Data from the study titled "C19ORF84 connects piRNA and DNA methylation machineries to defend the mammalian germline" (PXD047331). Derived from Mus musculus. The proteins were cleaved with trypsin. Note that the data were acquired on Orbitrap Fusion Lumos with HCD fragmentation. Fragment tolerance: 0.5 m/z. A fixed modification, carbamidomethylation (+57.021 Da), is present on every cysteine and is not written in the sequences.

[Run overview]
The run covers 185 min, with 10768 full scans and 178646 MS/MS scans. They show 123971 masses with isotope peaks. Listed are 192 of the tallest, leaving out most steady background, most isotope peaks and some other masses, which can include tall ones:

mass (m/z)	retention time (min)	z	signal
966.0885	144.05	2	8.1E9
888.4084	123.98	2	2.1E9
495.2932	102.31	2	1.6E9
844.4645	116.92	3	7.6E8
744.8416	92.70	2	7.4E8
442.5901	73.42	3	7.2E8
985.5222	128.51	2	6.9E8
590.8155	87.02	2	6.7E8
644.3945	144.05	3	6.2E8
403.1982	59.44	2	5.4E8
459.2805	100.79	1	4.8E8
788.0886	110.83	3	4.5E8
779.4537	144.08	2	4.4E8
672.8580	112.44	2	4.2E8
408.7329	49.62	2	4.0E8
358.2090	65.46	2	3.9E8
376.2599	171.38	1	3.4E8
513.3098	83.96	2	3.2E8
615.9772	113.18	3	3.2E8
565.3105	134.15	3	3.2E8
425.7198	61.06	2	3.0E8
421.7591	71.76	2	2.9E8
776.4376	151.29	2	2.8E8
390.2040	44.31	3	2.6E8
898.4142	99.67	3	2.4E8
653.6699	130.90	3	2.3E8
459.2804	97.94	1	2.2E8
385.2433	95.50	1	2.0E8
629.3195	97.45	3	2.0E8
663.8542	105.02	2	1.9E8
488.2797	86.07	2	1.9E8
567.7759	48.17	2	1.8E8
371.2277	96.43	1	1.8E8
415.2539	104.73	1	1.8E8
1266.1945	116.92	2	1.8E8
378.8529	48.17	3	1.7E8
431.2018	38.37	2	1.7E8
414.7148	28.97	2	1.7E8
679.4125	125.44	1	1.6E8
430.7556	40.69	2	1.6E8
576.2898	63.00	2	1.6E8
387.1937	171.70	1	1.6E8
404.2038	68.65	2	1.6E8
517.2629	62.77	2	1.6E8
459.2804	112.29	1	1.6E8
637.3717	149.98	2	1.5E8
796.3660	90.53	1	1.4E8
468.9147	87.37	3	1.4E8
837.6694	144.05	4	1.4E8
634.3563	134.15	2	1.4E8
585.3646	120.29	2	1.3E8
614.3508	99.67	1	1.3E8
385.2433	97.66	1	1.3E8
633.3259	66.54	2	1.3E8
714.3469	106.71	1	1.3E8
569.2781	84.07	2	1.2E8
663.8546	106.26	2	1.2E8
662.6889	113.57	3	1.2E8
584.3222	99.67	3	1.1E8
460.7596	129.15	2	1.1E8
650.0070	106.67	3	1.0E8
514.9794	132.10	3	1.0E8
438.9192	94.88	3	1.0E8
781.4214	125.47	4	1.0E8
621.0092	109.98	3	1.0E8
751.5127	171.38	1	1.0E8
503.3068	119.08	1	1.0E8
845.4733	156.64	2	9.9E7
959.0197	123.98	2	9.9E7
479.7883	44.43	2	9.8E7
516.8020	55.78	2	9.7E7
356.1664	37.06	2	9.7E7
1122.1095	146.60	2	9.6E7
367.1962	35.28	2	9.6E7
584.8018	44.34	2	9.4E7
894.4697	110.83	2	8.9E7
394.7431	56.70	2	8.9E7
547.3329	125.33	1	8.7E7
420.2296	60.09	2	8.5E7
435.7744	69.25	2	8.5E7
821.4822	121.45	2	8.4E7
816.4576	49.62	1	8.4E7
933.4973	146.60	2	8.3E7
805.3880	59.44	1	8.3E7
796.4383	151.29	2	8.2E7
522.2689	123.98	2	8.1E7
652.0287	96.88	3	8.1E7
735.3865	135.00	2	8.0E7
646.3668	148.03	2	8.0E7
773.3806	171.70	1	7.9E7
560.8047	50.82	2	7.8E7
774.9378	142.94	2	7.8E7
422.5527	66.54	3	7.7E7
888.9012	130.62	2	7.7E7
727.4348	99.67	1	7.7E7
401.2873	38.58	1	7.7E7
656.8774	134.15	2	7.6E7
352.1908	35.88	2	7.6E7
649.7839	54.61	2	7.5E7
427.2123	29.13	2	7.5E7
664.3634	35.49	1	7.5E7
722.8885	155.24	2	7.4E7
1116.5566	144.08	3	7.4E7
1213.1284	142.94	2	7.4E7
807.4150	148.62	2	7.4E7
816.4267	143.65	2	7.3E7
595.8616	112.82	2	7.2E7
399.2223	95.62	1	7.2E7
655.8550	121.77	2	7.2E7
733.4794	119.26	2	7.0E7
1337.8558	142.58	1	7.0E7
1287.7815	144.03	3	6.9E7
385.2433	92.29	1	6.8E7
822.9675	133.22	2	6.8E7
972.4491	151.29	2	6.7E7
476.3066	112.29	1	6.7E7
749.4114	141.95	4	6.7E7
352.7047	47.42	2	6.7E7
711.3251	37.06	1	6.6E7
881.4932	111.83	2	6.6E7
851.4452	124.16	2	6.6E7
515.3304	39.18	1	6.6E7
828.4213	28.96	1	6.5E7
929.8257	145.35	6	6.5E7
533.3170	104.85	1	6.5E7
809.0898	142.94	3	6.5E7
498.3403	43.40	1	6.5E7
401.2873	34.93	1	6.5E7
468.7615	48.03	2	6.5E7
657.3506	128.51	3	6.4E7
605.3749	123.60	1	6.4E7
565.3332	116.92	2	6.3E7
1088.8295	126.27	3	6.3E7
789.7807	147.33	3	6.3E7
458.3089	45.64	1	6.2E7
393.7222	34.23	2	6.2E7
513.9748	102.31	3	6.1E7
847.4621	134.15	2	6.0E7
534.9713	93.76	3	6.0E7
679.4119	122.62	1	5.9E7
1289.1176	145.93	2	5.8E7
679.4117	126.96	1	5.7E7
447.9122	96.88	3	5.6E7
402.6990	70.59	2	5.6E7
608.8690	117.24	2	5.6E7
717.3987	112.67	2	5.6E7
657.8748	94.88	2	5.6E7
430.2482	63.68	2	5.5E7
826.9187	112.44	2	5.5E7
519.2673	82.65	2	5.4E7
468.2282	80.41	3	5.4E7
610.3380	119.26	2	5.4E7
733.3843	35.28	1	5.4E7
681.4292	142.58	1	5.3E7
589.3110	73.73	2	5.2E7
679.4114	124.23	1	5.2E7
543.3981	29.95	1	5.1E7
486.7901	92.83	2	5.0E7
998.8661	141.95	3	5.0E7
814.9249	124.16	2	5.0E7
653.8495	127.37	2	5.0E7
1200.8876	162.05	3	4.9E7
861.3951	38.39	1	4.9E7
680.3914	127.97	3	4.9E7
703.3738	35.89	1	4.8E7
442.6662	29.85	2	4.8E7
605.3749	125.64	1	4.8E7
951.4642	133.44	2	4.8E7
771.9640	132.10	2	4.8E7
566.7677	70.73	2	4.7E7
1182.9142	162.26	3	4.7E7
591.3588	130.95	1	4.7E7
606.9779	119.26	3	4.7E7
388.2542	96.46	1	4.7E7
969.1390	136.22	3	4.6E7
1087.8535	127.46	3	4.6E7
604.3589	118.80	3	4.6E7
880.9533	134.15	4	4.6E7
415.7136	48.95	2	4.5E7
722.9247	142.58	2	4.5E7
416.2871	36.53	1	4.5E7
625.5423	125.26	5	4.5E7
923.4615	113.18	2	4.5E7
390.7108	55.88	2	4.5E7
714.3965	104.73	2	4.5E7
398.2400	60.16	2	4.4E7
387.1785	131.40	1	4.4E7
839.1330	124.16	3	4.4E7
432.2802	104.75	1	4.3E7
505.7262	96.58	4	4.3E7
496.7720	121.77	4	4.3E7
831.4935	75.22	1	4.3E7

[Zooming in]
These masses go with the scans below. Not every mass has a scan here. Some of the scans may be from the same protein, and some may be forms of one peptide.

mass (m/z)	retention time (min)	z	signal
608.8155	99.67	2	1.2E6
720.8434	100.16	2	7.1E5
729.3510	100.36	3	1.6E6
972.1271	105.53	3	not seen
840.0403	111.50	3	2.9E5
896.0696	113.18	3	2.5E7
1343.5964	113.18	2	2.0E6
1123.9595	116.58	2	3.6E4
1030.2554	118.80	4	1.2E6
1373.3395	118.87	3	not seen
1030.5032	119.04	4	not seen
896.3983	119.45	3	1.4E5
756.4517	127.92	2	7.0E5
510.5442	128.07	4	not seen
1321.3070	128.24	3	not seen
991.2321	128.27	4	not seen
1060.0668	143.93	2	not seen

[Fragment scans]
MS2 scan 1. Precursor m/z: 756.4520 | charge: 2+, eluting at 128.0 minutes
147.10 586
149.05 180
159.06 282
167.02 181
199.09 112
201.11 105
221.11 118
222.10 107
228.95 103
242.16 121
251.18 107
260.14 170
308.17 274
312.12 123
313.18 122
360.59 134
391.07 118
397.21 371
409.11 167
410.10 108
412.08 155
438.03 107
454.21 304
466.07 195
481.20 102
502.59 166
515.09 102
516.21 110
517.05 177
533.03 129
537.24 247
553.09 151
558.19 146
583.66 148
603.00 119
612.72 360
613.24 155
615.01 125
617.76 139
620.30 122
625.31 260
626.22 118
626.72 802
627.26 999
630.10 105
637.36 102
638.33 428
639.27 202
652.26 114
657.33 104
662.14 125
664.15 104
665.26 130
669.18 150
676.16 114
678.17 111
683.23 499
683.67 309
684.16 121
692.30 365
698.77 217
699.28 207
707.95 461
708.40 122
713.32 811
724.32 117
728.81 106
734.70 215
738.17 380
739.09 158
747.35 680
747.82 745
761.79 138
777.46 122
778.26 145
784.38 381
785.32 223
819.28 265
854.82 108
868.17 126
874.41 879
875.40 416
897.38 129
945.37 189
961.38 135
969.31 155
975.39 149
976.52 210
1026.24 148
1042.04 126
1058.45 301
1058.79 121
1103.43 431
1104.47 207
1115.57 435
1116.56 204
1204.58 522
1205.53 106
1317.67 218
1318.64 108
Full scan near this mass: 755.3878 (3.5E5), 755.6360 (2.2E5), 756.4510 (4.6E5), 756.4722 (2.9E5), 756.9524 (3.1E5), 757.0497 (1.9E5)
Best candidate: PPLTGATPPLIGHLK [99%]
Protein: TP53-binding protein 1 (Tp53bp1, P70399)
Fragment annotation: 147.10 = y1 +K, 260.14 = y2 +L, 397.21 = y3 +H, 454.21 = y4 +G, 777.46 = y7 +PLI, 874.41 = y8 +P, 975.39 = y9 +T, 1103.43 = y11 +GA, 1204.58 = y12 +T, 603.00 = y12(2+), 1317.67 = y13 +L, 707.95 = y14(2+) +P, 308.17 = b3 +PPL, 409.11 = b4 +T, 466.07 = b5 +G, 537.24 = b6 +A, 638.33 = b7 +T, 1058.45 = b11, 1115.57 = b12 +G, 242.16 = y2-H2O, 391.07 = b4-H2O, 620.30 = b7-H2O, 167.02 = a2, 747.82 = precursor-H2O(2+), 639.27 = b7+i, 875.40 = y8+i, 1104.47 = y11+i, 1116.56 = b12+i, 1205.53 = y12+i, 1318.64 = y13+i

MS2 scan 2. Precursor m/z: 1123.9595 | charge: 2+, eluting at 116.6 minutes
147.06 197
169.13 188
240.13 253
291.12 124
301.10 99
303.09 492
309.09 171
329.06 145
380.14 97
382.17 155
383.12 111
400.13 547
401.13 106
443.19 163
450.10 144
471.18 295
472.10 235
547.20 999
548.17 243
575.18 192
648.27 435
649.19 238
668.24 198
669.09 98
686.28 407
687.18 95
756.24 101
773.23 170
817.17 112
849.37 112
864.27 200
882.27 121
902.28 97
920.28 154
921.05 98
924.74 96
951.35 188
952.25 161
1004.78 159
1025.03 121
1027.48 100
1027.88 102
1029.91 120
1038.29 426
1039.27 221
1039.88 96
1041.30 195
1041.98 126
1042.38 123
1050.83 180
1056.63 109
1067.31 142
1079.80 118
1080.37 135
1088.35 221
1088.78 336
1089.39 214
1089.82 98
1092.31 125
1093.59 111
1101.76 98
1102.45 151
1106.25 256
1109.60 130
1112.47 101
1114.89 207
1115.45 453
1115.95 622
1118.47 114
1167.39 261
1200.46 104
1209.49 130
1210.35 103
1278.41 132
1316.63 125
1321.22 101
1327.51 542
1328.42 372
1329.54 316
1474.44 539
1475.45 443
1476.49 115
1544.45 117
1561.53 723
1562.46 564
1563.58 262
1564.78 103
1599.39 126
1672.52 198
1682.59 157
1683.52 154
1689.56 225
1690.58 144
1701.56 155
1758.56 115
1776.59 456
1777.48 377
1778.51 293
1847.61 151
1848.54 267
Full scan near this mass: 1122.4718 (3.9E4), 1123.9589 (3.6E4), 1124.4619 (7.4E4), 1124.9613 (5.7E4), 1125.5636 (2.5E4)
Best candidate: APACASQSFCESSSETPFHF [99%]
Protein: TP53-binding protein 1 (Tp53bp1, P70399)
Fragment annotation: 303.09 = y2 +HF, 450.10 = y3 +F, 547.20 = y4 +P, 648.27 = y5 +T, 864.27 = y7 +SE, 951.35 = y8 +S, 1038.29 = y9 +S, 1167.39 = y10 +E, 1327.51 = y11 +C, 1474.44 = y12 +F, 1561.53 = y13 +S, 1689.56 = y14 +Q, 1776.59 = y15 +S, 1847.61 = y16 +A, 1039.88 = y18(2+) +AC, 1088.78 = y19(2+) +P, 169.13 = b2 +AP, 240.13 = b3 +A, 400.13 = b4 +C, 471.18 = b5 +A, 686.28 = b7 +SQ, 773.23 = b8 +S, 920.28 = b9 +F, 1080.37 = b10 +C, 1209.49 = b11 +E, 382.17 = b4-H2O, 668.24 = b7-H2O, 756.24 = b8-NH3, 902.28 = b9-H2O, 1278.41 = b12-H2O, 1682.59 = b16-H2O, 443.19 = a5, 1114.89 = precursor-H2O(2+), 401.13 = b4+i, 548.17 = y4+i, 649.19 = y5+i, 669.09 = b7-H2O+i, 687.18 = b7+i, 1039.27 = y9+i, 1210.35 = b11+i, 1328.42 = y11+i, 1475.45 = y12+i, 1562.46 = y13+i, 1683.52 = b16-H2O+i, 1690.58 = y14+i, 1777.48 = y15+i

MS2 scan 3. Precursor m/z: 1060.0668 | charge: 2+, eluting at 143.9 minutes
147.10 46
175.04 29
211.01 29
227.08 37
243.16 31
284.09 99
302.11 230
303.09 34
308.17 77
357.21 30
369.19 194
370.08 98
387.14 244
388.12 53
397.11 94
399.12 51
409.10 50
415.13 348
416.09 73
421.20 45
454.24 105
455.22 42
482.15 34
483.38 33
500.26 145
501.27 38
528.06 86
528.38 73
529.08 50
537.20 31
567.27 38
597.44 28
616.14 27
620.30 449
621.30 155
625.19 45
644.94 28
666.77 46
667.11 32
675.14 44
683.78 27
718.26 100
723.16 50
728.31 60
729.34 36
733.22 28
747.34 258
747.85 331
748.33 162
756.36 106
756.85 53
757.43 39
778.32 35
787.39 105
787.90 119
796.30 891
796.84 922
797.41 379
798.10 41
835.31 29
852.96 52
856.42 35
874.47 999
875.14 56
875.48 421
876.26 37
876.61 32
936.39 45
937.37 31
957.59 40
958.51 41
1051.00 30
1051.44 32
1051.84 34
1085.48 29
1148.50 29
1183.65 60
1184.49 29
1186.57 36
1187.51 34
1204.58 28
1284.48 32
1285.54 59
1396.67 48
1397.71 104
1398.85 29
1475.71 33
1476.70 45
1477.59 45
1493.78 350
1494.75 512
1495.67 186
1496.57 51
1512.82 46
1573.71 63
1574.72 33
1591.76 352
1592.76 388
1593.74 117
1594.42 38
Relative to scan 1, this peptide measures about 607.23 Da heavier. Shared peaks include scan 1's y1, y4 and y8.
Best candidate: EGDIIPPLTGAT(+79.97)PPLIGHLK [95%]
Protein: TP53-binding protein 1 (Tp53bp1, P70399)
Fragment annotation: 147.10 = y1 +K, 454.24 = y4 +GHL, 567.27 = y5 +I, 874.47 = y8 +PPL, 1183.65 = y11 +GAT(+79.97), 1397.71 = y13 +LT, 1494.75 = y14 +P, 747.85 = y14(2+), 1591.76 = y15 +P, 796.84 = y15(2+), 852.96 = y16(2+) +I, 302.11 = b3 +EGD, 415.13 = b4 +I, 528.06 = b5 +I, 625.19 = b6 +P, 835.31 = b8 +PL, 936.39 = b9 +T, 243.16 = y2-NH3, 856.42 = y8-H2O, 957.59 = y9-H3PO4, 1186.57 = y12-H3PO4, 1476.70 = y14-H2O, 1493.78 = y15-H3PO4, 1573.71 = y15-H2O, 787.39 = y15-H2O(2+), 284.09 = b3-H2O, 387.14 = a4, 500.26 = a5, 397.11 = b4-H2O or y3, 1051.00 = precursor-H2O(2+), 416.09 = b4+i, 455.22 = y4+i, 937.37 = b9+i, 1184.49 = y11+i, 1187.51 = y12-H3PO4+i, 1398.85 = y13+i, 1477.59 = y14-H2O+i, 1495.67 = y14+i, 1592.76 = y15+i

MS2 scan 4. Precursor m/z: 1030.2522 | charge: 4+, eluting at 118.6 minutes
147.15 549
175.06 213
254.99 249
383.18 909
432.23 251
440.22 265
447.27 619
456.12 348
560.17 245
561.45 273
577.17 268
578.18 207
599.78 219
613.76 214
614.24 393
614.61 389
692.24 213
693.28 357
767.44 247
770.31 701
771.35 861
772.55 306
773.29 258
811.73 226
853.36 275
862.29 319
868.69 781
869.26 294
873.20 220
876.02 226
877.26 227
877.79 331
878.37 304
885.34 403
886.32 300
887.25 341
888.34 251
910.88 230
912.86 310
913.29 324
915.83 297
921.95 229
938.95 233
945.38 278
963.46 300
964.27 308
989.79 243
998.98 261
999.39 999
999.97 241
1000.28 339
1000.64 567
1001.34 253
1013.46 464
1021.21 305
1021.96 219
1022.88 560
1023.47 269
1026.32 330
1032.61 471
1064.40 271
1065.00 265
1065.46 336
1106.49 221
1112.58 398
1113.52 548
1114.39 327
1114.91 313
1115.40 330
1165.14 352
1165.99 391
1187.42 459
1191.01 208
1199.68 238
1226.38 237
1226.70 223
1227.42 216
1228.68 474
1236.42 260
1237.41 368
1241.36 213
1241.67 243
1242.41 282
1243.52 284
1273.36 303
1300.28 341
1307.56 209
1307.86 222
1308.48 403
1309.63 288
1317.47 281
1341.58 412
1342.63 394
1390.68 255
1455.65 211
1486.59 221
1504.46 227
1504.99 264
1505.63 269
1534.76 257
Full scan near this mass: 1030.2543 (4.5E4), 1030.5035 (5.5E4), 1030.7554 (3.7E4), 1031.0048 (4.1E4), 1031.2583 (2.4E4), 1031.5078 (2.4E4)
Best candidate: RHSTPIGISNYPESTIATSDVTSESM(+15.99)VEINDPLLGNEK [90%]
Protein: TP53-binding protein 1 (Tp53bp1, P70399)
Fragment annotation: 147.15 = y1 +K, 447.27 = y4 +GNE, 560.17 = y5 +L, 770.31 = y7 +PL, 885.34 = y8 +D, 999.39 = y9 +N, 1112.58 = y10 +I, 1241.67 = y11 +E, 692.24 = b6, 862.29 = b8 +GI, 1226.38 = b11 +SNY, 613.76 = b11(2+), 912.86 = b17(2+), 963.46 = b18(2+) +T, 1064.40 = b20(2+) +SD, 877.79 = b25(3+) or b16(2+)

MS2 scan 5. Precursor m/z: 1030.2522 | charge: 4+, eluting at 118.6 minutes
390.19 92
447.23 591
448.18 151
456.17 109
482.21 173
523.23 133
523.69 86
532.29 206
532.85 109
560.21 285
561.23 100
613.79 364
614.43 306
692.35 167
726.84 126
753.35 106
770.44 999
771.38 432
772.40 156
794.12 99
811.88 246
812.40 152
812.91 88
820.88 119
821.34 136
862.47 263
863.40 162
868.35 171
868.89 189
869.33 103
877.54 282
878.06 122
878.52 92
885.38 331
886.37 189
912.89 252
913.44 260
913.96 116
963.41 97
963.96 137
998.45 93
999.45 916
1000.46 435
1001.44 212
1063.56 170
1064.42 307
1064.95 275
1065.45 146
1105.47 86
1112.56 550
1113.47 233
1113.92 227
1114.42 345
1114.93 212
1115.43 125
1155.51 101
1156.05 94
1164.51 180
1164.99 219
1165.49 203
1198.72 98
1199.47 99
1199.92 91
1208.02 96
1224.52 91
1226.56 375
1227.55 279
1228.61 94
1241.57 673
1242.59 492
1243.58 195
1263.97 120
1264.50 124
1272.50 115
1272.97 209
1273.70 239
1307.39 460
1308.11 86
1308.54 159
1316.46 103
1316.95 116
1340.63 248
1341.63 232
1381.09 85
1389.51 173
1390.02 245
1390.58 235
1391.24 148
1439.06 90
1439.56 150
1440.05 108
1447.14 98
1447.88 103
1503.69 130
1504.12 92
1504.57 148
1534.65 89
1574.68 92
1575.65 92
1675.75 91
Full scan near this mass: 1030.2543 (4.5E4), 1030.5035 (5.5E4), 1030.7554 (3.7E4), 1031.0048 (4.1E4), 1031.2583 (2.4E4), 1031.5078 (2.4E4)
The same precursor as scan 4 and at about the same time. The peaks in common include that scan's b20(2+), y4, y5, y7, y8, y9, y10 and y11.
Best candidate: RHSTPIGISNYPESTIATSDVTSESM(+15.99)VEINDPLLGNEK [99%]
Protein: TP53-binding protein 1 (Tp53bp1, P70399)
Fragment annotation: 390.19 = y3 +NEK, 447.23 = y4 +G, 560.21 = y5 +L, 770.44 = y7 +PL, 885.38 = y8 +D, 999.45 = y9 +N, 1112.56 = y10 +I, 1241.57 = y11 +E, 1340.63 = y12 +V, 1574.68 = y14 +SM(+15.99), 1447.14 = y27(2+), 482.21 = b4, 692.35 = b6 +PI, 862.47 = b8 +GI, 1063.56 = b10 +SN, 532.29 = b10(2+), 1226.56 = b11 +Y, 613.79 = b11(2+), 726.84 = b13(2+) +PE, 820.88 = b15(2+) +ST, 877.54 = b16(2+) +I, 912.89 = b17(2+) +A, 963.41 = b18(2+) +T, 1064.42 = b20(2+) +SD, 1114.42 = b21(2+) +V, 1164.99 = b22(2+) +T, 1208.02 = b23(2+) +S, 1272.50 = b24(2+) +E, 1439.06 = b27(2+) +SM(+15.99)V, 1503.69 = b28(2+) +E, 753.35 = y7-NH3, 1224.52 = y11-NH3 or b34(3+), 448.18 = y4+i, 771.38 = y7+i, 863.40 = b8+i, 886.37 = y8+i, 1000.46 = y9+i, 1113.47 = y10+i, 1227.55 = b11+i, 1242.59 = y11+i, 1341.63 = y12+i, 1575.65 = y14+i

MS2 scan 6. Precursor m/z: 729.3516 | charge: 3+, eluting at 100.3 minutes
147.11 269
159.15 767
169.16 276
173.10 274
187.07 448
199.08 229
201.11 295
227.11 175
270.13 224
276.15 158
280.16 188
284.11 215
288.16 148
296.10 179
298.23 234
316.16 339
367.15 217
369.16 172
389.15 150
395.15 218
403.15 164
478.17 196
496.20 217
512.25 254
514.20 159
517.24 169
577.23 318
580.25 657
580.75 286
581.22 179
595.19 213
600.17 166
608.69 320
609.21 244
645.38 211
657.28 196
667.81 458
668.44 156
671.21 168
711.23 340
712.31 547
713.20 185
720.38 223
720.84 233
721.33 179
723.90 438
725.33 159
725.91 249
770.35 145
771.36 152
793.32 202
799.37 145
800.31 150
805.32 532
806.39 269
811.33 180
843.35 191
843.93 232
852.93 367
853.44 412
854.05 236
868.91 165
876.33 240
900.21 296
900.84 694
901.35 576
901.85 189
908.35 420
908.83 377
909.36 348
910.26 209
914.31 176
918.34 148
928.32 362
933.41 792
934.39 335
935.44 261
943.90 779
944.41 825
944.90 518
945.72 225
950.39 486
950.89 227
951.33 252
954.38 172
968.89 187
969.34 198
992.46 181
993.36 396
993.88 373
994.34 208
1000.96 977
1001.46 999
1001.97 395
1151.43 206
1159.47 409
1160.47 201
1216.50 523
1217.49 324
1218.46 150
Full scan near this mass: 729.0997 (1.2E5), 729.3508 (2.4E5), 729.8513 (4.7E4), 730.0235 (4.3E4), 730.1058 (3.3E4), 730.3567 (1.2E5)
Best candidate: AEVADDKQLGPEGACQQLEK [99%]
Protein: TP53-binding protein 1 (Tp53bp1, P70399)
Fragment annotation: 147.11 = y1 +K, 276.15 = y2 +E, 389.15 = y3 +L, 517.24 = y4 +Q, 645.38 = y5 +Q, 805.32 = y6 +C, 876.33 = y7 +A, 933.41 = y8 +G, 1159.47 = y10 +PE, 580.25 = y10(2+), 1216.50 = y11 +G, 608.69 = y11(2+), 793.32 = y14(2+) +KQL, 908.35 = y16(2+) +DD, 944.41 = y17(2+) +A, 993.36 = y18(2+) +V, 201.11 = b2 +AE, 514.20 = b10(2+), 771.36 = b15(2+), 711.23 = b7-H2O, 173.10 = a2, 806.39 = y6+i, 934.39 = y8+i, 1160.47 = y10+i, 1217.49 = y11+i

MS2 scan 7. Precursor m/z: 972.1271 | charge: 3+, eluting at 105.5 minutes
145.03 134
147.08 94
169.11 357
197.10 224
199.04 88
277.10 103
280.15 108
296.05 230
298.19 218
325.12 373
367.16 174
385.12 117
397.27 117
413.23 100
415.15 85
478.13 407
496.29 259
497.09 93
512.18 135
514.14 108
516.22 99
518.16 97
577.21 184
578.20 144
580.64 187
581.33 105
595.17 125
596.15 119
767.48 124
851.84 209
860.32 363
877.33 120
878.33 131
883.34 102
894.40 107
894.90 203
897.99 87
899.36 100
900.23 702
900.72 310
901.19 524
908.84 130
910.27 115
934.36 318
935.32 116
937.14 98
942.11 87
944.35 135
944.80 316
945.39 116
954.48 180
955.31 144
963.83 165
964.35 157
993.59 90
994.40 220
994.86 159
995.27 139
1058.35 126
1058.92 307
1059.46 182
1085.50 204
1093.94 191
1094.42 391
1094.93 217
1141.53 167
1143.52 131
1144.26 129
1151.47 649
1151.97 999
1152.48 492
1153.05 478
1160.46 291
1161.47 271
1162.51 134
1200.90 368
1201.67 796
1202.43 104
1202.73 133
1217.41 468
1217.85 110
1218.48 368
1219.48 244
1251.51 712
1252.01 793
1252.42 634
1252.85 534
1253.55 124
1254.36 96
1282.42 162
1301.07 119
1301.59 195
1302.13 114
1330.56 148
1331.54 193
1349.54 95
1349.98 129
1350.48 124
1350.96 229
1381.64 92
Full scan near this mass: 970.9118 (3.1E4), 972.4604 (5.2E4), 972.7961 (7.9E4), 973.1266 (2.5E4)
Against scan 6, the neutral mass is about 728.33 Da heavier. Shared peaks include scan 6's y1, y16(2+) and y17(2+).
Best candidate: ESPVTVDAEVADDKQLGPEGACQQ(+0.98)LEK [65%]; alternatively ESPVTVDAEVADDKQLGPEGACQ(+0.98)QLEK [25%]
Too few site-determining ions to place the modification firmly.
Protein: TP53-binding protein 1 (Tp53bp1, P70399)
Fragment annotation (first sequence): 147.08 = y1 +K, 518.16 = y4 +Q(+0.98)LE, 877.33 = y7 +ACQ, 934.36 = y8 +G, 1160.46 = y10 +PE, 1217.41 = y11 +G, 1330.56 = y12 +L, 851.84 = y15(2+) +DKQ, 908.84 = y16(2+) +D, 944.80 = y17(2+) +A, 994.40 = y18(2+) +V, 1058.92 = y19(2+) +E, 1094.42 = y20(2+) +A, 1151.97 = y21(2+) +D, 1200.90 = y22(2+) +V, 1252.01 = y23(2+) +T, 1301.07 = y24(2+) +V, 1349.98 = y25(2+) +P, 413.23 = b4, 514.14 = b5 +T, 199.04 = b2-H2O, 296.05 = b3-H2O, 496.29 = b5-H2O, 595.17 = b6-H2O, 910.27 = b9-H2O, 497.09 = b5-H2O+i, 935.32 = y8+i

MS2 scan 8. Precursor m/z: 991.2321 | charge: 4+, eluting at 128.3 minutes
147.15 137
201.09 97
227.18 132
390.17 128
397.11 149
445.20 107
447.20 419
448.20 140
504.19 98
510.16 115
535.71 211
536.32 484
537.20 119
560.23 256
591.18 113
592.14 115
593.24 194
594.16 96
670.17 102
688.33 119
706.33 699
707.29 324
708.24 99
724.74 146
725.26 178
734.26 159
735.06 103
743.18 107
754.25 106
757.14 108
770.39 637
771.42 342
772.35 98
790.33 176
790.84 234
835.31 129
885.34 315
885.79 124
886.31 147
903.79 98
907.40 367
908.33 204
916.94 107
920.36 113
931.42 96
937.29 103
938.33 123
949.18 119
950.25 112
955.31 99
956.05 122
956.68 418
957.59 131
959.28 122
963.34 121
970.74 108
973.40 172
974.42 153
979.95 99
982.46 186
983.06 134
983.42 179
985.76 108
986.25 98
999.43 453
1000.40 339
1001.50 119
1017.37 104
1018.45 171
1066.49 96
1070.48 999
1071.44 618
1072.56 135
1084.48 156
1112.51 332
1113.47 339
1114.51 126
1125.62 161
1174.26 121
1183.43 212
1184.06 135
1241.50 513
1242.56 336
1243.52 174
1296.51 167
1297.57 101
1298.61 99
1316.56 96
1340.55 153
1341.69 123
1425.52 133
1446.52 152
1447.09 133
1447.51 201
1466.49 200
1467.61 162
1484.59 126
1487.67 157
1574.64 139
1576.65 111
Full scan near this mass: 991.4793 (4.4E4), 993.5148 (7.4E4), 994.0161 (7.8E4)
Against scan 4, this peptide measures about 156.08 Da lighter. Recurring here: scan 4's y1, y4, y5, y7, y8, y9, y10 and y11. Moved by the same mass, divided by the ion's charge: that scan's b8 to 706.33 (b7 here), b11 to 1070.48 (b10 here), b11(2+) to 535.71 (b10(2+) here).
Best candidate: HSTPIGISNYPESTIATSDVTSESM(+15.99)VEINDPLLGNEK [99%]
Protein: TP53-binding protein 1 (Tp53bp1, P70399)
Fragment annotation: 147.15 = y1 +K, 390.17 = y3 +NE, 447.20 = y4 +G, 560.23 = y5 +L, 770.39 = y7 +PL, 885.34 = y8 +D, 999.43 = y9 +N, 1112.51 = y10 +I, 1241.50 = y11 +E, 1340.55 = y12 +V, 1487.67 = y13 +M(+15.99), 1574.64 = y14 +S, 1447.09 = y27(2+), 593.24 = b6, 706.33 = b7 +I, 397.11 = b8(2+) +S, 907.40 = b9 +N, 1070.48 = b10 +Y, 535.71 = b10(2+), 1296.51 = b12 +PE, 1484.59 = b14 +ST, 1425.52 = b27(2+), 982.46 = y9-NH3, 688.33 = b7-H2O, 448.20 = y4+i, 594.16 = b6+i, 707.29 = b7+i, 771.42 = y7+i, 908.33 = b9+i, 1000.40 = y9+i, 1071.44 = b10+i, 1242.56 = y11+i, 1297.57 = b12+i, 1341.69 = y12+i

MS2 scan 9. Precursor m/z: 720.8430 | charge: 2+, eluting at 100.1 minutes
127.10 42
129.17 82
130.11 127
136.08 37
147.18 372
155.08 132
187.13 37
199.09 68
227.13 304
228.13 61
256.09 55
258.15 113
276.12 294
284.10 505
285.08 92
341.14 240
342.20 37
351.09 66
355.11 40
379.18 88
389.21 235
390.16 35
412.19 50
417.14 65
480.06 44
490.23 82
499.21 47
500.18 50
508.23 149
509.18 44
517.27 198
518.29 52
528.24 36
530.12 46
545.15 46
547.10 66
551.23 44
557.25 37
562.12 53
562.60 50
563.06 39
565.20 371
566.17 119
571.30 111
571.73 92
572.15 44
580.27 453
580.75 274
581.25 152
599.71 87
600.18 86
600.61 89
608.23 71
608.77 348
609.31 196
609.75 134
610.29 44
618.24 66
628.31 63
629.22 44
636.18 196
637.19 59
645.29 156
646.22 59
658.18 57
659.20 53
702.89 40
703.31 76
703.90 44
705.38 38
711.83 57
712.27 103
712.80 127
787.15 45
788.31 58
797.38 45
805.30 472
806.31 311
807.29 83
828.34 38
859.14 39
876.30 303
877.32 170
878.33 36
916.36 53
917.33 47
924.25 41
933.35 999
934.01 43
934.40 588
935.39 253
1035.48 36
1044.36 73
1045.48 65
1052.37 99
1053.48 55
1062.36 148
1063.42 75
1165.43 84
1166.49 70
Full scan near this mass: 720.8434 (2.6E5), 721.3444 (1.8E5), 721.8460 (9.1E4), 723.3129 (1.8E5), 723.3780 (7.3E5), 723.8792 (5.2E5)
Relative to scan 6, the neutral mass is about 745.36 Da lighter. The peaks in common include scan 6's y3, y4, y5, y6, y7, y8, y10(2+) and y11(2+).
Best candidate: (-17.03)-QLGPEGACQQLEK [99%]
Protein: TP53-binding protein 1 (Tp53bp1, P70399)
Fragment annotation: 147.18 = y1 +K, 276.12 = y2 +E, 389.21 = y3 +L, 517.27 = y4 +Q, 645.29 = y5 +Q, 805.30 = y6 +C, 876.30 = y7 +A, 933.35 = y8 +G, 1062.36 = y9 +E, 580.27 = y10(2+) +P, 608.77 = y11(2+) +G, 379.18 = b4, 508.23 = b5 +E, 565.20 = b6 +G, 636.18 = b7 +A, 924.25 = b9 +CQ, 1052.37 = b10 +Q, 1165.43 = b11 +L, 258.15 = y2-H2O, 499.21 = y4-H2O, 500.18 = y4-NH3, 628.31 = y5-NH3, 788.31 = y6-NH3, 916.36 = y8-NH3, 1044.36 = y9-H2O, 571.30 = y10-H2O(2+), 599.71 = y11-H2O(2+), 490.23 = b5-H2O, 547.10 = b6-H2O, 618.24 = b7-H2O, 351.09 = a4, 608.23 = a7, 390.16 = y3+i, 509.18 = b5+i, 518.29 = y4+i, 566.17 = b6+i, 637.19 = b7+i, 646.22 = y5+i, 806.31 = y6+i, 877.32 = y7+i, 1053.48 = b10+i, 1063.42 = y9+i, 1166.49 = b11+i

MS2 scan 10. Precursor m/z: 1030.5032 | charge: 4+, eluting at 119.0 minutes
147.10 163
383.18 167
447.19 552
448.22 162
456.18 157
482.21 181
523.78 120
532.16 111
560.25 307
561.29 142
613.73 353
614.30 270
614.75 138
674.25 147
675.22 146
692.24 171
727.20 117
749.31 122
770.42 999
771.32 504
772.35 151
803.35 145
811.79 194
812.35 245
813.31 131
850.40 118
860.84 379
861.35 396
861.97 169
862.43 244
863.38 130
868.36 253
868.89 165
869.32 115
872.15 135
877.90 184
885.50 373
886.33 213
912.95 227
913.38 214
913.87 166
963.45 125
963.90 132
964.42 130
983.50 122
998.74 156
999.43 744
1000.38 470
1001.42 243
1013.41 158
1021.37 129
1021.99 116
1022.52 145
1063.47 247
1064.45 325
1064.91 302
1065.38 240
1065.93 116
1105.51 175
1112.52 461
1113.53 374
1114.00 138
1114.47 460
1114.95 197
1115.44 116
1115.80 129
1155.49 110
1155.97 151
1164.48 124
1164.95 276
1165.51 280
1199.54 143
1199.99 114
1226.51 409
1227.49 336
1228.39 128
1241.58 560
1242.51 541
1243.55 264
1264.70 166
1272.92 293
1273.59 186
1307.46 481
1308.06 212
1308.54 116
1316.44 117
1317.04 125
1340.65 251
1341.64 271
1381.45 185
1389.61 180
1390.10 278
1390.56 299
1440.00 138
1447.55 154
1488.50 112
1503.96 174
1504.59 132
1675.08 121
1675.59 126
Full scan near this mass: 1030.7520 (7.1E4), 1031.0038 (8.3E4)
Best candidate: RHSTPIGISNYPESTIATSDVTSESM(+15.99)VEINDPLLGNEK picked at isotope +1 [75%]; alternatively other [25%]
Protein: TP53-binding protein 1 (Tp53bp1, P70399), if the peptide is right
Fragment annotation: 147.10 = y1 +K, 447.19 = y4 +GNE, 560.25 = y5 +L, 770.42 = y7 +PL, 885.50 = y8 +D, 999.43 = y9 +N, 1112.52 = y10 +I, 1241.58 = y11 +E, 1340.65 = y12 +V, 482.21 = b4, 692.24 = b6 +PI, 749.31 = b7 +G, 1063.47 = b10 +ISN, 532.16 = b10(2+), 1226.51 = b11 +Y, 613.73 = b11(2+), 912.95 = b17(2+), 963.45 = b18(2+) +T, 1064.45 = b20(2+) +SD, 1114.47 = b21(2+) +V, 1164.48 = b22(2+) +T, 1503.96 = b28(2+), 1675.08 = b31(2+) +IND, 1155.49 = b22-H2O(2+), 877.90 = b16(2+) or b25(3+), 448.22 = y4+i, 561.29 = y5+i, 771.32 = y7+i, 886.33 = y8+i, 1000.38 = y9+i, 1113.53 = y10+i, 1227.49 = b11+i, 1242.51 = y11+i

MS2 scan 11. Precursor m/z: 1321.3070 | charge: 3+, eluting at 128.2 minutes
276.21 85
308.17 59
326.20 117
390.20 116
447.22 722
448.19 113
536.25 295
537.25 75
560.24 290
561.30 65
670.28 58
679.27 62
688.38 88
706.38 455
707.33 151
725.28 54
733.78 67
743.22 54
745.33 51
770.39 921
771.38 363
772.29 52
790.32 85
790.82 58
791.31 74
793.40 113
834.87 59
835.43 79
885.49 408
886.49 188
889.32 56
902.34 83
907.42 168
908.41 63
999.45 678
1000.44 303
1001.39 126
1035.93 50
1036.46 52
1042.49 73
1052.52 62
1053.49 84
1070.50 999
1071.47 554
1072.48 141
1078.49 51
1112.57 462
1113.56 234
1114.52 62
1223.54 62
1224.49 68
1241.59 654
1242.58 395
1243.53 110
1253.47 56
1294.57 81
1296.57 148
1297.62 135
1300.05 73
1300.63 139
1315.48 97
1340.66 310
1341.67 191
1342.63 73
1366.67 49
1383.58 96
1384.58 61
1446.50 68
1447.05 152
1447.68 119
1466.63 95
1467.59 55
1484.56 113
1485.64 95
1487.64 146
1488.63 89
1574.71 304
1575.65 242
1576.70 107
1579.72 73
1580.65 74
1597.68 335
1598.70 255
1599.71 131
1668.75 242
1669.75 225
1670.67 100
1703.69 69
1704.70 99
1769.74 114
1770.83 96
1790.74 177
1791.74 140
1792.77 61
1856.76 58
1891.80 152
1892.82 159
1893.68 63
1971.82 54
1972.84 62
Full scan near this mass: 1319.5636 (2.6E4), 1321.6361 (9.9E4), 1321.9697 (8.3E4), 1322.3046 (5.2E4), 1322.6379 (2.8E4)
Same neutral mass as scan 8, in a different charge state and at about the same time. Recurring here: that scan's y8, y9, y10, y11, y12, y13, y14 and y27(2+).
Best candidate: HSTPIGISNYPESTIATSDVTSESM(+15.99)VEINDPLLGNEK [99%]
Protein: TP53-binding protein 1 (Tp53bp1, P70399)
Fragment annotation: 276.21 = y2 +EK, 390.20 = y3 +N, 447.22 = y4 +G, 560.24 = y5 +L, 770.39 = y7 +PL, 885.49 = y8 +D, 999.45 = y9 +N, 1112.57 = y10 +I, 1241.59 = y11 +E, 1340.66 = y12 +V, 1487.64 = y13 +M(+15.99), 1574.71 = y14 +S, 1703.69 = y15 +E, 1790.74 = y16 +S, 1891.80 = y17 +T, 1447.05 = y27(2+), 326.20 = b3 +HST, 536.25 = b5 +PI, 706.38 = b7 +GI, 793.40 = b8 +S, 907.42 = b9 +N, 1070.50 = b10 +Y, 1296.57 = b12 +PE, 1383.58 = b13 +S, 1484.56 = b14 +T, 1597.68 = b15 +I, 1668.75 = b16 +A, 834.87 = b16(2+), 1769.74 = b17 +T, 1856.76 = b18 +S, 1971.82 = b19 +D, 1036.46 = b20(2+) +V, 1223.54 = y11-H2O, 1224.49 = y11-NH3, 308.17 = b3-H2O, 688.38 = b7-H2O, 889.32 = b9-H2O, 1052.52 = b10-H2O, 1366.67 = b13-NH3, 1466.63 = b14-H2O, 1579.72 = b15-H2O, 1042.49 = a10, 1053.49 = y19(2+) or b10-NH3, 1315.48 = precursor-H2O(3+), 448.19 = y4+i, 537.25 = b5+i, 561.30 = y5+i, 707.33 = b7+i, 771.38 = y7+i, 886.49 = y8+i, 908.41 = b9+i, 1000.44 = y9+i, 1071.47 = b10+i, 1113.56 = y10+i, 1242.58 = y11+i, 1297.62 = b12+i, 1341.67 = y12+i, 1384.58 = b13+i, 1485.64 = b14+i, 1488.63 = y13+i, 1575.65 = y14+i, 1598.70 = b15+i, 1669.75 = b16+i, 1770.83 = b17+i, 1791.74 = y16+i, 1892.82 = y17+i, 1972.84 = b19+i

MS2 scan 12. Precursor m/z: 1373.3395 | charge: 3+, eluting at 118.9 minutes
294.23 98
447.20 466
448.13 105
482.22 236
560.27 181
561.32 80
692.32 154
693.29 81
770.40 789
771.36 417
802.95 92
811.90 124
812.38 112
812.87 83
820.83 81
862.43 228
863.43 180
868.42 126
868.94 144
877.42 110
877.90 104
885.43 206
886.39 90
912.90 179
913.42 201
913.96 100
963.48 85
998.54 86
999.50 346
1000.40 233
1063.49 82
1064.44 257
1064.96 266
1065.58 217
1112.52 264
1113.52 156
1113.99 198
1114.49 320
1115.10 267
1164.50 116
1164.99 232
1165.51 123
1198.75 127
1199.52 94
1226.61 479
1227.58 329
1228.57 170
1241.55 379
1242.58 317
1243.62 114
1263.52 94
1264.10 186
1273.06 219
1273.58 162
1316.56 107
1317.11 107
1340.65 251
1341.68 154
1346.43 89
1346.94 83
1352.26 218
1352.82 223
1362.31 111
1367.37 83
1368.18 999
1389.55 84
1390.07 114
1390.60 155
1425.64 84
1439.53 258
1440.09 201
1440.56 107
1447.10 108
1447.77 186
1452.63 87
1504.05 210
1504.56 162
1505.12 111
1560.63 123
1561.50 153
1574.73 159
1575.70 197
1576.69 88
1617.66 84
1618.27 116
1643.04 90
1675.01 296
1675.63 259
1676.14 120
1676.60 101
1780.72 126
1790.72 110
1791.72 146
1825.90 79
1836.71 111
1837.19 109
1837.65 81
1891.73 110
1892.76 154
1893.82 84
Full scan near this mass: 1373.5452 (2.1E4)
Same neutral mass as scan 4, at another charge and at about the same time. The peaks in common include scan 4's b18(2+), y4, y5, y7, y8, y9, y10 and y11.
Best candidate: RHSTPIGISNYPESTIATSDVTSESM(+15.99)VEINDPLLGNEK [99%]
Protein: TP53-binding protein 1 (Tp53bp1, P70399)
Fragment annotation: 447.20 = y4, 560.27 = y5 +L, 770.40 = y7 +PL, 885.43 = y8 +D, 999.50 = y9 +N, 1112.52 = y10 +I, 1241.55 = y11 +E, 1340.65 = y12 +V, 1574.73 = y14 +SM(+15.99), 1790.72 = y16 +SE, 1891.73 = y17 +T, 1447.10 = y27(2+), 294.23 = b2 +RH, 482.22 = b4 +ST, 692.32 = b6 +PI, 862.43 = b8 +GI, 1063.49 = b10 +SN, 1226.61 = b11 +Y, 1452.63 = b13 +PE, 820.83 = b15(2+) +ST, 877.42 = b16(2+) +I, 912.90 = b17(2+) +A, 963.48 = b18(2+) +T, 1064.96 = b20(2+) +SD, 1114.49 = b21(2+) +V, 1164.99 = b22(2+) +T, 1273.06 = b24(2+) +SE, 1316.56 = b25(2+) +S, 1675.01 = b31(2+), 1367.37 = precursor-H2O(3+), 448.13 = y4+i, 693.29 = b6+i, 771.36 = y7+i, 886.39 = y8+i, 1000.40 = y9+i, 1113.52 = y10+i, 1227.58 = b11+i, 1242.58 = y11+i, 1341.68 = y12+i, 1791.72 = y16+i, 1892.76 = y17+i

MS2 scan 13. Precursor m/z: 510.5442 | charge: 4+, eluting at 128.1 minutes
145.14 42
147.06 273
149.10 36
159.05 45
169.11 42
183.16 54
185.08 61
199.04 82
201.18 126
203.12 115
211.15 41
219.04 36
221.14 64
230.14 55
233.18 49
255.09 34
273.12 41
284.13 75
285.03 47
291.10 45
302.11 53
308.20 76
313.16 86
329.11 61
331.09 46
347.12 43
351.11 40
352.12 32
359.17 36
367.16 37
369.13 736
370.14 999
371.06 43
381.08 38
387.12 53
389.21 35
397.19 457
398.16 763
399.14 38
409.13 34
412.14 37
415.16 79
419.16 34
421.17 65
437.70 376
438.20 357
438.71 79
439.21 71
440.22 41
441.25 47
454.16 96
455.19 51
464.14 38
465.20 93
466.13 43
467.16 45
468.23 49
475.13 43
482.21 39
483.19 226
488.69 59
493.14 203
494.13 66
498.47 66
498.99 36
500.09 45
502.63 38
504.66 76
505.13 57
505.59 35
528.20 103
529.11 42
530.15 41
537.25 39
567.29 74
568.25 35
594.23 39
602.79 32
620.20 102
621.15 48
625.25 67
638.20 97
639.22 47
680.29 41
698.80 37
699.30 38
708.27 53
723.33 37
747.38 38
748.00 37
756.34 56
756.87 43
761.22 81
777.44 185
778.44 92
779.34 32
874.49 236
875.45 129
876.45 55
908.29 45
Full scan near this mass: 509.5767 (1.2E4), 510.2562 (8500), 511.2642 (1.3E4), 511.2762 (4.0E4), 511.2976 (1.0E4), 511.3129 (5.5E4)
Against scan 3, this peptide measures about 79.97 Da lighter. Recurring here: that scan's b3, b4, b5, b6, y1, y4, y5 and y8.
Best candidate: EGDIIPPLTGATPPLIGHLK [99%]
Protein: TP53-binding protein 1 (Tp53bp1, P70399)
Fragment annotation: 147.06 = y1 +K, 397.19 = y3 +HL, 199.04 = y3(2+), 454.16 = y4 +G, 567.29 = y5 +I, 777.44 = y7 +PL, 874.49 = y8 +P, 437.70 = y8(2+), 302.11 = b3 +EGD, 415.16 = b4 +I, 528.20 = b5 +I, 625.25 = b6 +P, 313.16 = b6(2+), 159.05 = a2, 529.11 = b5+i, 568.25 = y5+i, 778.44 = y7+i, 875.45 = y8+i

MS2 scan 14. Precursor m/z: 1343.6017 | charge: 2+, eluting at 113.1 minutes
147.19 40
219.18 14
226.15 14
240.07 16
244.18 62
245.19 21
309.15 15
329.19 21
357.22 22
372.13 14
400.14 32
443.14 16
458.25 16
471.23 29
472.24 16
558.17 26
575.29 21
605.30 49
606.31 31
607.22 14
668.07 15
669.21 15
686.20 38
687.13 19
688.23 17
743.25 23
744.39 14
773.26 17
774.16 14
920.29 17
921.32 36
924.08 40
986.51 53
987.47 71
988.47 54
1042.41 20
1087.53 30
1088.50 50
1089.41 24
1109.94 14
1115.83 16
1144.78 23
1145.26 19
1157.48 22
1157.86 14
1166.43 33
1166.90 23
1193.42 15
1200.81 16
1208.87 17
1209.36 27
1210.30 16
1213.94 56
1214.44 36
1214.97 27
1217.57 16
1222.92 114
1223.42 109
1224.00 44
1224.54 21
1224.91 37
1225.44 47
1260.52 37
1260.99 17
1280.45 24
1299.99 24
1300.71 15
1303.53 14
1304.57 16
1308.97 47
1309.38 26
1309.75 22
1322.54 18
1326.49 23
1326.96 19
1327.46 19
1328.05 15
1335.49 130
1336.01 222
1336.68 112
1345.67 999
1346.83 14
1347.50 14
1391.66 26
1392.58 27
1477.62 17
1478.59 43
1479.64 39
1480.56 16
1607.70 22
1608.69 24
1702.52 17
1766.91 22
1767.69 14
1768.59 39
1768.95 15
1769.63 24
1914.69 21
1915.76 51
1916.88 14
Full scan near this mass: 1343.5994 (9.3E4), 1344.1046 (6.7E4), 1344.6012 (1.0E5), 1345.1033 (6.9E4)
Relative to scan 2, the neutral mass is about 439.28 Da heavier. The peaks in common include scan 2's b4, b5, b7 and b11. Shifted by that mass: that scan's y4 to 986.51 (y8 here), y5 to 1087.53 (y9 here), y11 to 1766.91 (y15 here).
Best candidate: APACASQSFCESSSETPFHFTLPK [99%]
Protein: TP53-binding protein 1 (Tp53bp1, P70399)
Fragment annotation: 147.19 = y1 +K, 244.18 = y2 +P, 357.22 = y3 +L, 458.25 = y4 +T, 605.30 = y5 +F, 986.51 = y8 +PFH, 1087.53 = y9 +T, 1766.91 = y15, 400.14 = b4, 471.23 = b5 +A, 558.17 = b6 +S, 686.20 = b7 +Q, 1209.36 = b11, 1335.49 = precursor-NH3(2+), 687.13 = b7+i, 1210.30 = b11+i

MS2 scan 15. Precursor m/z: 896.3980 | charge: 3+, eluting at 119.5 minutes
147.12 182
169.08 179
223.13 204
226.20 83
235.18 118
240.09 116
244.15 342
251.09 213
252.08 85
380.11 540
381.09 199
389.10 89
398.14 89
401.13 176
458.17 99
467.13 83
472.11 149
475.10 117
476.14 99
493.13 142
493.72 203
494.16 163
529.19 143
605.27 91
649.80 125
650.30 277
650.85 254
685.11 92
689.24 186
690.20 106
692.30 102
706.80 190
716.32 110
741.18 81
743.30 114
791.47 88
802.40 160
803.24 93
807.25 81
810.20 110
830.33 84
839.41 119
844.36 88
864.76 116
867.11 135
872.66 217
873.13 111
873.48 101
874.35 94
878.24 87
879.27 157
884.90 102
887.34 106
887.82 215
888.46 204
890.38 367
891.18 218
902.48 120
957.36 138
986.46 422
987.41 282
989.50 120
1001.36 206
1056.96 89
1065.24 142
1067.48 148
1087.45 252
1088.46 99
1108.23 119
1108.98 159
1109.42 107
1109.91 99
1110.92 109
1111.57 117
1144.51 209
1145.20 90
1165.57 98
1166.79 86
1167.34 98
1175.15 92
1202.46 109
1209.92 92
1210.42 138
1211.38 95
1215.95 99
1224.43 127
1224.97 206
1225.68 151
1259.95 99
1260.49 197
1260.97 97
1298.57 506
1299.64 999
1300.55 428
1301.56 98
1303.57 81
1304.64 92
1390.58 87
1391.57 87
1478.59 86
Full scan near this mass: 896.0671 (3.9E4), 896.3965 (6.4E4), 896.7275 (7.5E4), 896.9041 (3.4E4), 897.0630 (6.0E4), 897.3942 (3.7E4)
Best candidate: APACASQ(+0.98)SFCESSSETPFHFTLPK [40%]; alternatively other [60%]
Protein: TP53-binding protein 1 (Tp53bp1, P70399), if the peptide is right
Fragment annotation: 147.12 = y1 +K, 244.15 = y2 +P, 458.17 = y4 +TL, 605.27 = y5 +F, 986.46 = y8 +PFH, 1087.45 = y9 +T, 1303.57 = y11 +SE, 1390.58 = y12 +S, 957.36 = y16(2+), 1108.98 = y19(2+) +SQ(+0.98)S, 1144.51 = y20(2+) +A, 1224.43 = y21(2+) +C, 1259.95 = y22(2+) +A, 169.08 = b2 +AP, 240.09 = b3 +A, 1210.42 = b11, 1299.64 = y23-H2O(2+), 890.38 = precursor-H2O(3+), 987.41 = y8+i, 1088.46 = y9+i, 1211.38 = b11+i, 1391.57 = y12+i

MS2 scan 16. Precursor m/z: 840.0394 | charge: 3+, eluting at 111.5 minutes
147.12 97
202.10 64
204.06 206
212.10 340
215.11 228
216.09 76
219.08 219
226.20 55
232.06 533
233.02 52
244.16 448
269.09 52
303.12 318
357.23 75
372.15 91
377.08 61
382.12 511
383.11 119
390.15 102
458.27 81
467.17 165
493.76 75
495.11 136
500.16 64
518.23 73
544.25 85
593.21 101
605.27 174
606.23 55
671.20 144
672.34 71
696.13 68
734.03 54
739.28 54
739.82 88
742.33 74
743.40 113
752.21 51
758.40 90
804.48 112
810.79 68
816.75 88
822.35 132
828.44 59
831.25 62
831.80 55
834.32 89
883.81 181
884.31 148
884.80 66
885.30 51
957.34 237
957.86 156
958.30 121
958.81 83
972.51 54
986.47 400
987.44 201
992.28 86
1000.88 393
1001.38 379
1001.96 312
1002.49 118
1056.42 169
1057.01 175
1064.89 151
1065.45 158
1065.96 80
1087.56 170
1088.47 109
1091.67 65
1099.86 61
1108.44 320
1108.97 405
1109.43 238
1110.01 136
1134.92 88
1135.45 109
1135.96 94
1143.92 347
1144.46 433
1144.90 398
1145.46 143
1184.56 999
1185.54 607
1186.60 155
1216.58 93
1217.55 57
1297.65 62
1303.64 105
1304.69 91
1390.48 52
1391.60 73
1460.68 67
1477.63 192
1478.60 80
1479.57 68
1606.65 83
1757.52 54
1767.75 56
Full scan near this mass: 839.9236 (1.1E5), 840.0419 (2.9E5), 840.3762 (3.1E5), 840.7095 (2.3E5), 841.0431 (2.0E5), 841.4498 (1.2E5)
Relative to scan 14, this peptide measures about 168.09 Da lighter. Recurring here: that scan's y1, y2, y3, y4, y8 and y9. Shifted by that mass: that scan's b4 to 232.06 (b2 here), b5 to 303.12 (b3 here), b6 to 390.15 (b4 here), b7 to 518.23 (b5 here).
Best candidate: ACASQSFCESSSETPFHFTLPK [99%]
Protein: TP53-binding protein 1 (Tp53bp1, P70399)
Fragment annotation: 147.12 = y1 +K, 244.16 = y2 +P, 357.23 = y3 +L, 458.27 = y4 +T, 742.33 = y6 +HF, 986.47 = y8 +PF, 493.76 = y8(2+), 1087.56 = y9 +T, 544.25 = y9(2+), 1216.58 = y10 +E, 1303.64 = y11 +S, 696.13 = y12(2+) +S, 1477.63 = y13 +S, 739.82 = y13(2+), 1606.65 = y14 +E, 883.81 = y15(2+) +C, 1000.88 = y17(2+) +SF, 1065.45 = y18(2+) +Q, 1108.97 = y19(2+) +S, 1144.46 = y20(2+) +A, 232.06 = b2 +AC, 303.12 = b3 +A, 390.15 = b4 +S, 518.23 = b5 +Q, 752.21 = b7 +SF, 226.20 = y2-H2O, 1460.68 = y13-NH3, 372.15 = b4-H2O, 500.16 = b5-H2O, 204.06 = a2, 605.27 = b6 or y5, 957.34 = b17(2+) or y16(2+), 834.32 = precursor-H2O(3+), 987.44 = y8+i, 1088.47 = y9+i, 1217.55 = y10+i, 1304.69 = y11+i, 1478.60 = y13+i

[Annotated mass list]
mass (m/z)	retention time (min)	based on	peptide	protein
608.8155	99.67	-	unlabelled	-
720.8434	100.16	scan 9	(-17.03)-QLGPEGACQQLEK	Tp53bp1
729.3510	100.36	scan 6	AEVADDKQLGPEGACQQLEK	Tp53bp1
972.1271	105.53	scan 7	ESPVTVDAEVADDKQLGPEGACQQ(+0.98)LEK (site uncertain)	Tp53bp1
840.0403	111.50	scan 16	ACASQSFCESSSETPFHFTLPK	Tp53bp1
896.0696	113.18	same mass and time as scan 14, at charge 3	APACASQSFCESSSETPFHFTLPK	Tp53bp1
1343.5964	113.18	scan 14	APACASQSFCESSSETPFHFTLPK	Tp53bp1
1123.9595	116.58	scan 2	APACASQSFCESSSETPFHF	Tp53bp1
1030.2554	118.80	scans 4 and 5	RHSTPIGISNYPESTIATSDVTSESM(+15.99)VEINDPLLGNEK	Tp53bp1
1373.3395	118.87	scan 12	RHSTPIGISNYPESTIATSDVTSESM(+15.99)VEINDPLLGNEK	Tp53bp1
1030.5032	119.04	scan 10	RHSTPIGISNYPESTIATSDVTSESM(+15.99)VEINDPLLGNEK picked at isotope +1 (uncertain)	Tp53bp1, if the peptide is right
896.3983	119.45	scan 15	APACASQ(+0.98)SFCESSSETPFHFTLPK (only a guess)	Tp53bp1, if the peptide is right
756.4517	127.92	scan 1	PPLTGATPPLIGHLK	Tp53bp1
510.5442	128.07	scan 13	EGDIIPPLTGATPPLIGHLK	Tp53bp1
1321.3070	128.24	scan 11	HSTPIGISNYPESTIATSDVTSESM(+15.99)VEINDPLLGNEK	Tp53bp1
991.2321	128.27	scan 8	HSTPIGISNYPESTIATSDVTSESM(+15.99)VEINDPLLGNEK	Tp53bp1
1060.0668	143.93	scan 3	EGDIIPPLTGAT(+79.97)PPLIGHLK	Tp53bp1

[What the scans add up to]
- Scans 1, 2, 3, 4, 5, 6, 7, 8, 9, 11, 12, 13, 14 and 16: 10 peptides of TP53-binding protein 1 (Tp53bp1, P70399). These scans cover residues 850-920 and 925-962 of its 1969 residues. Scans 10 and 15 may belong here too.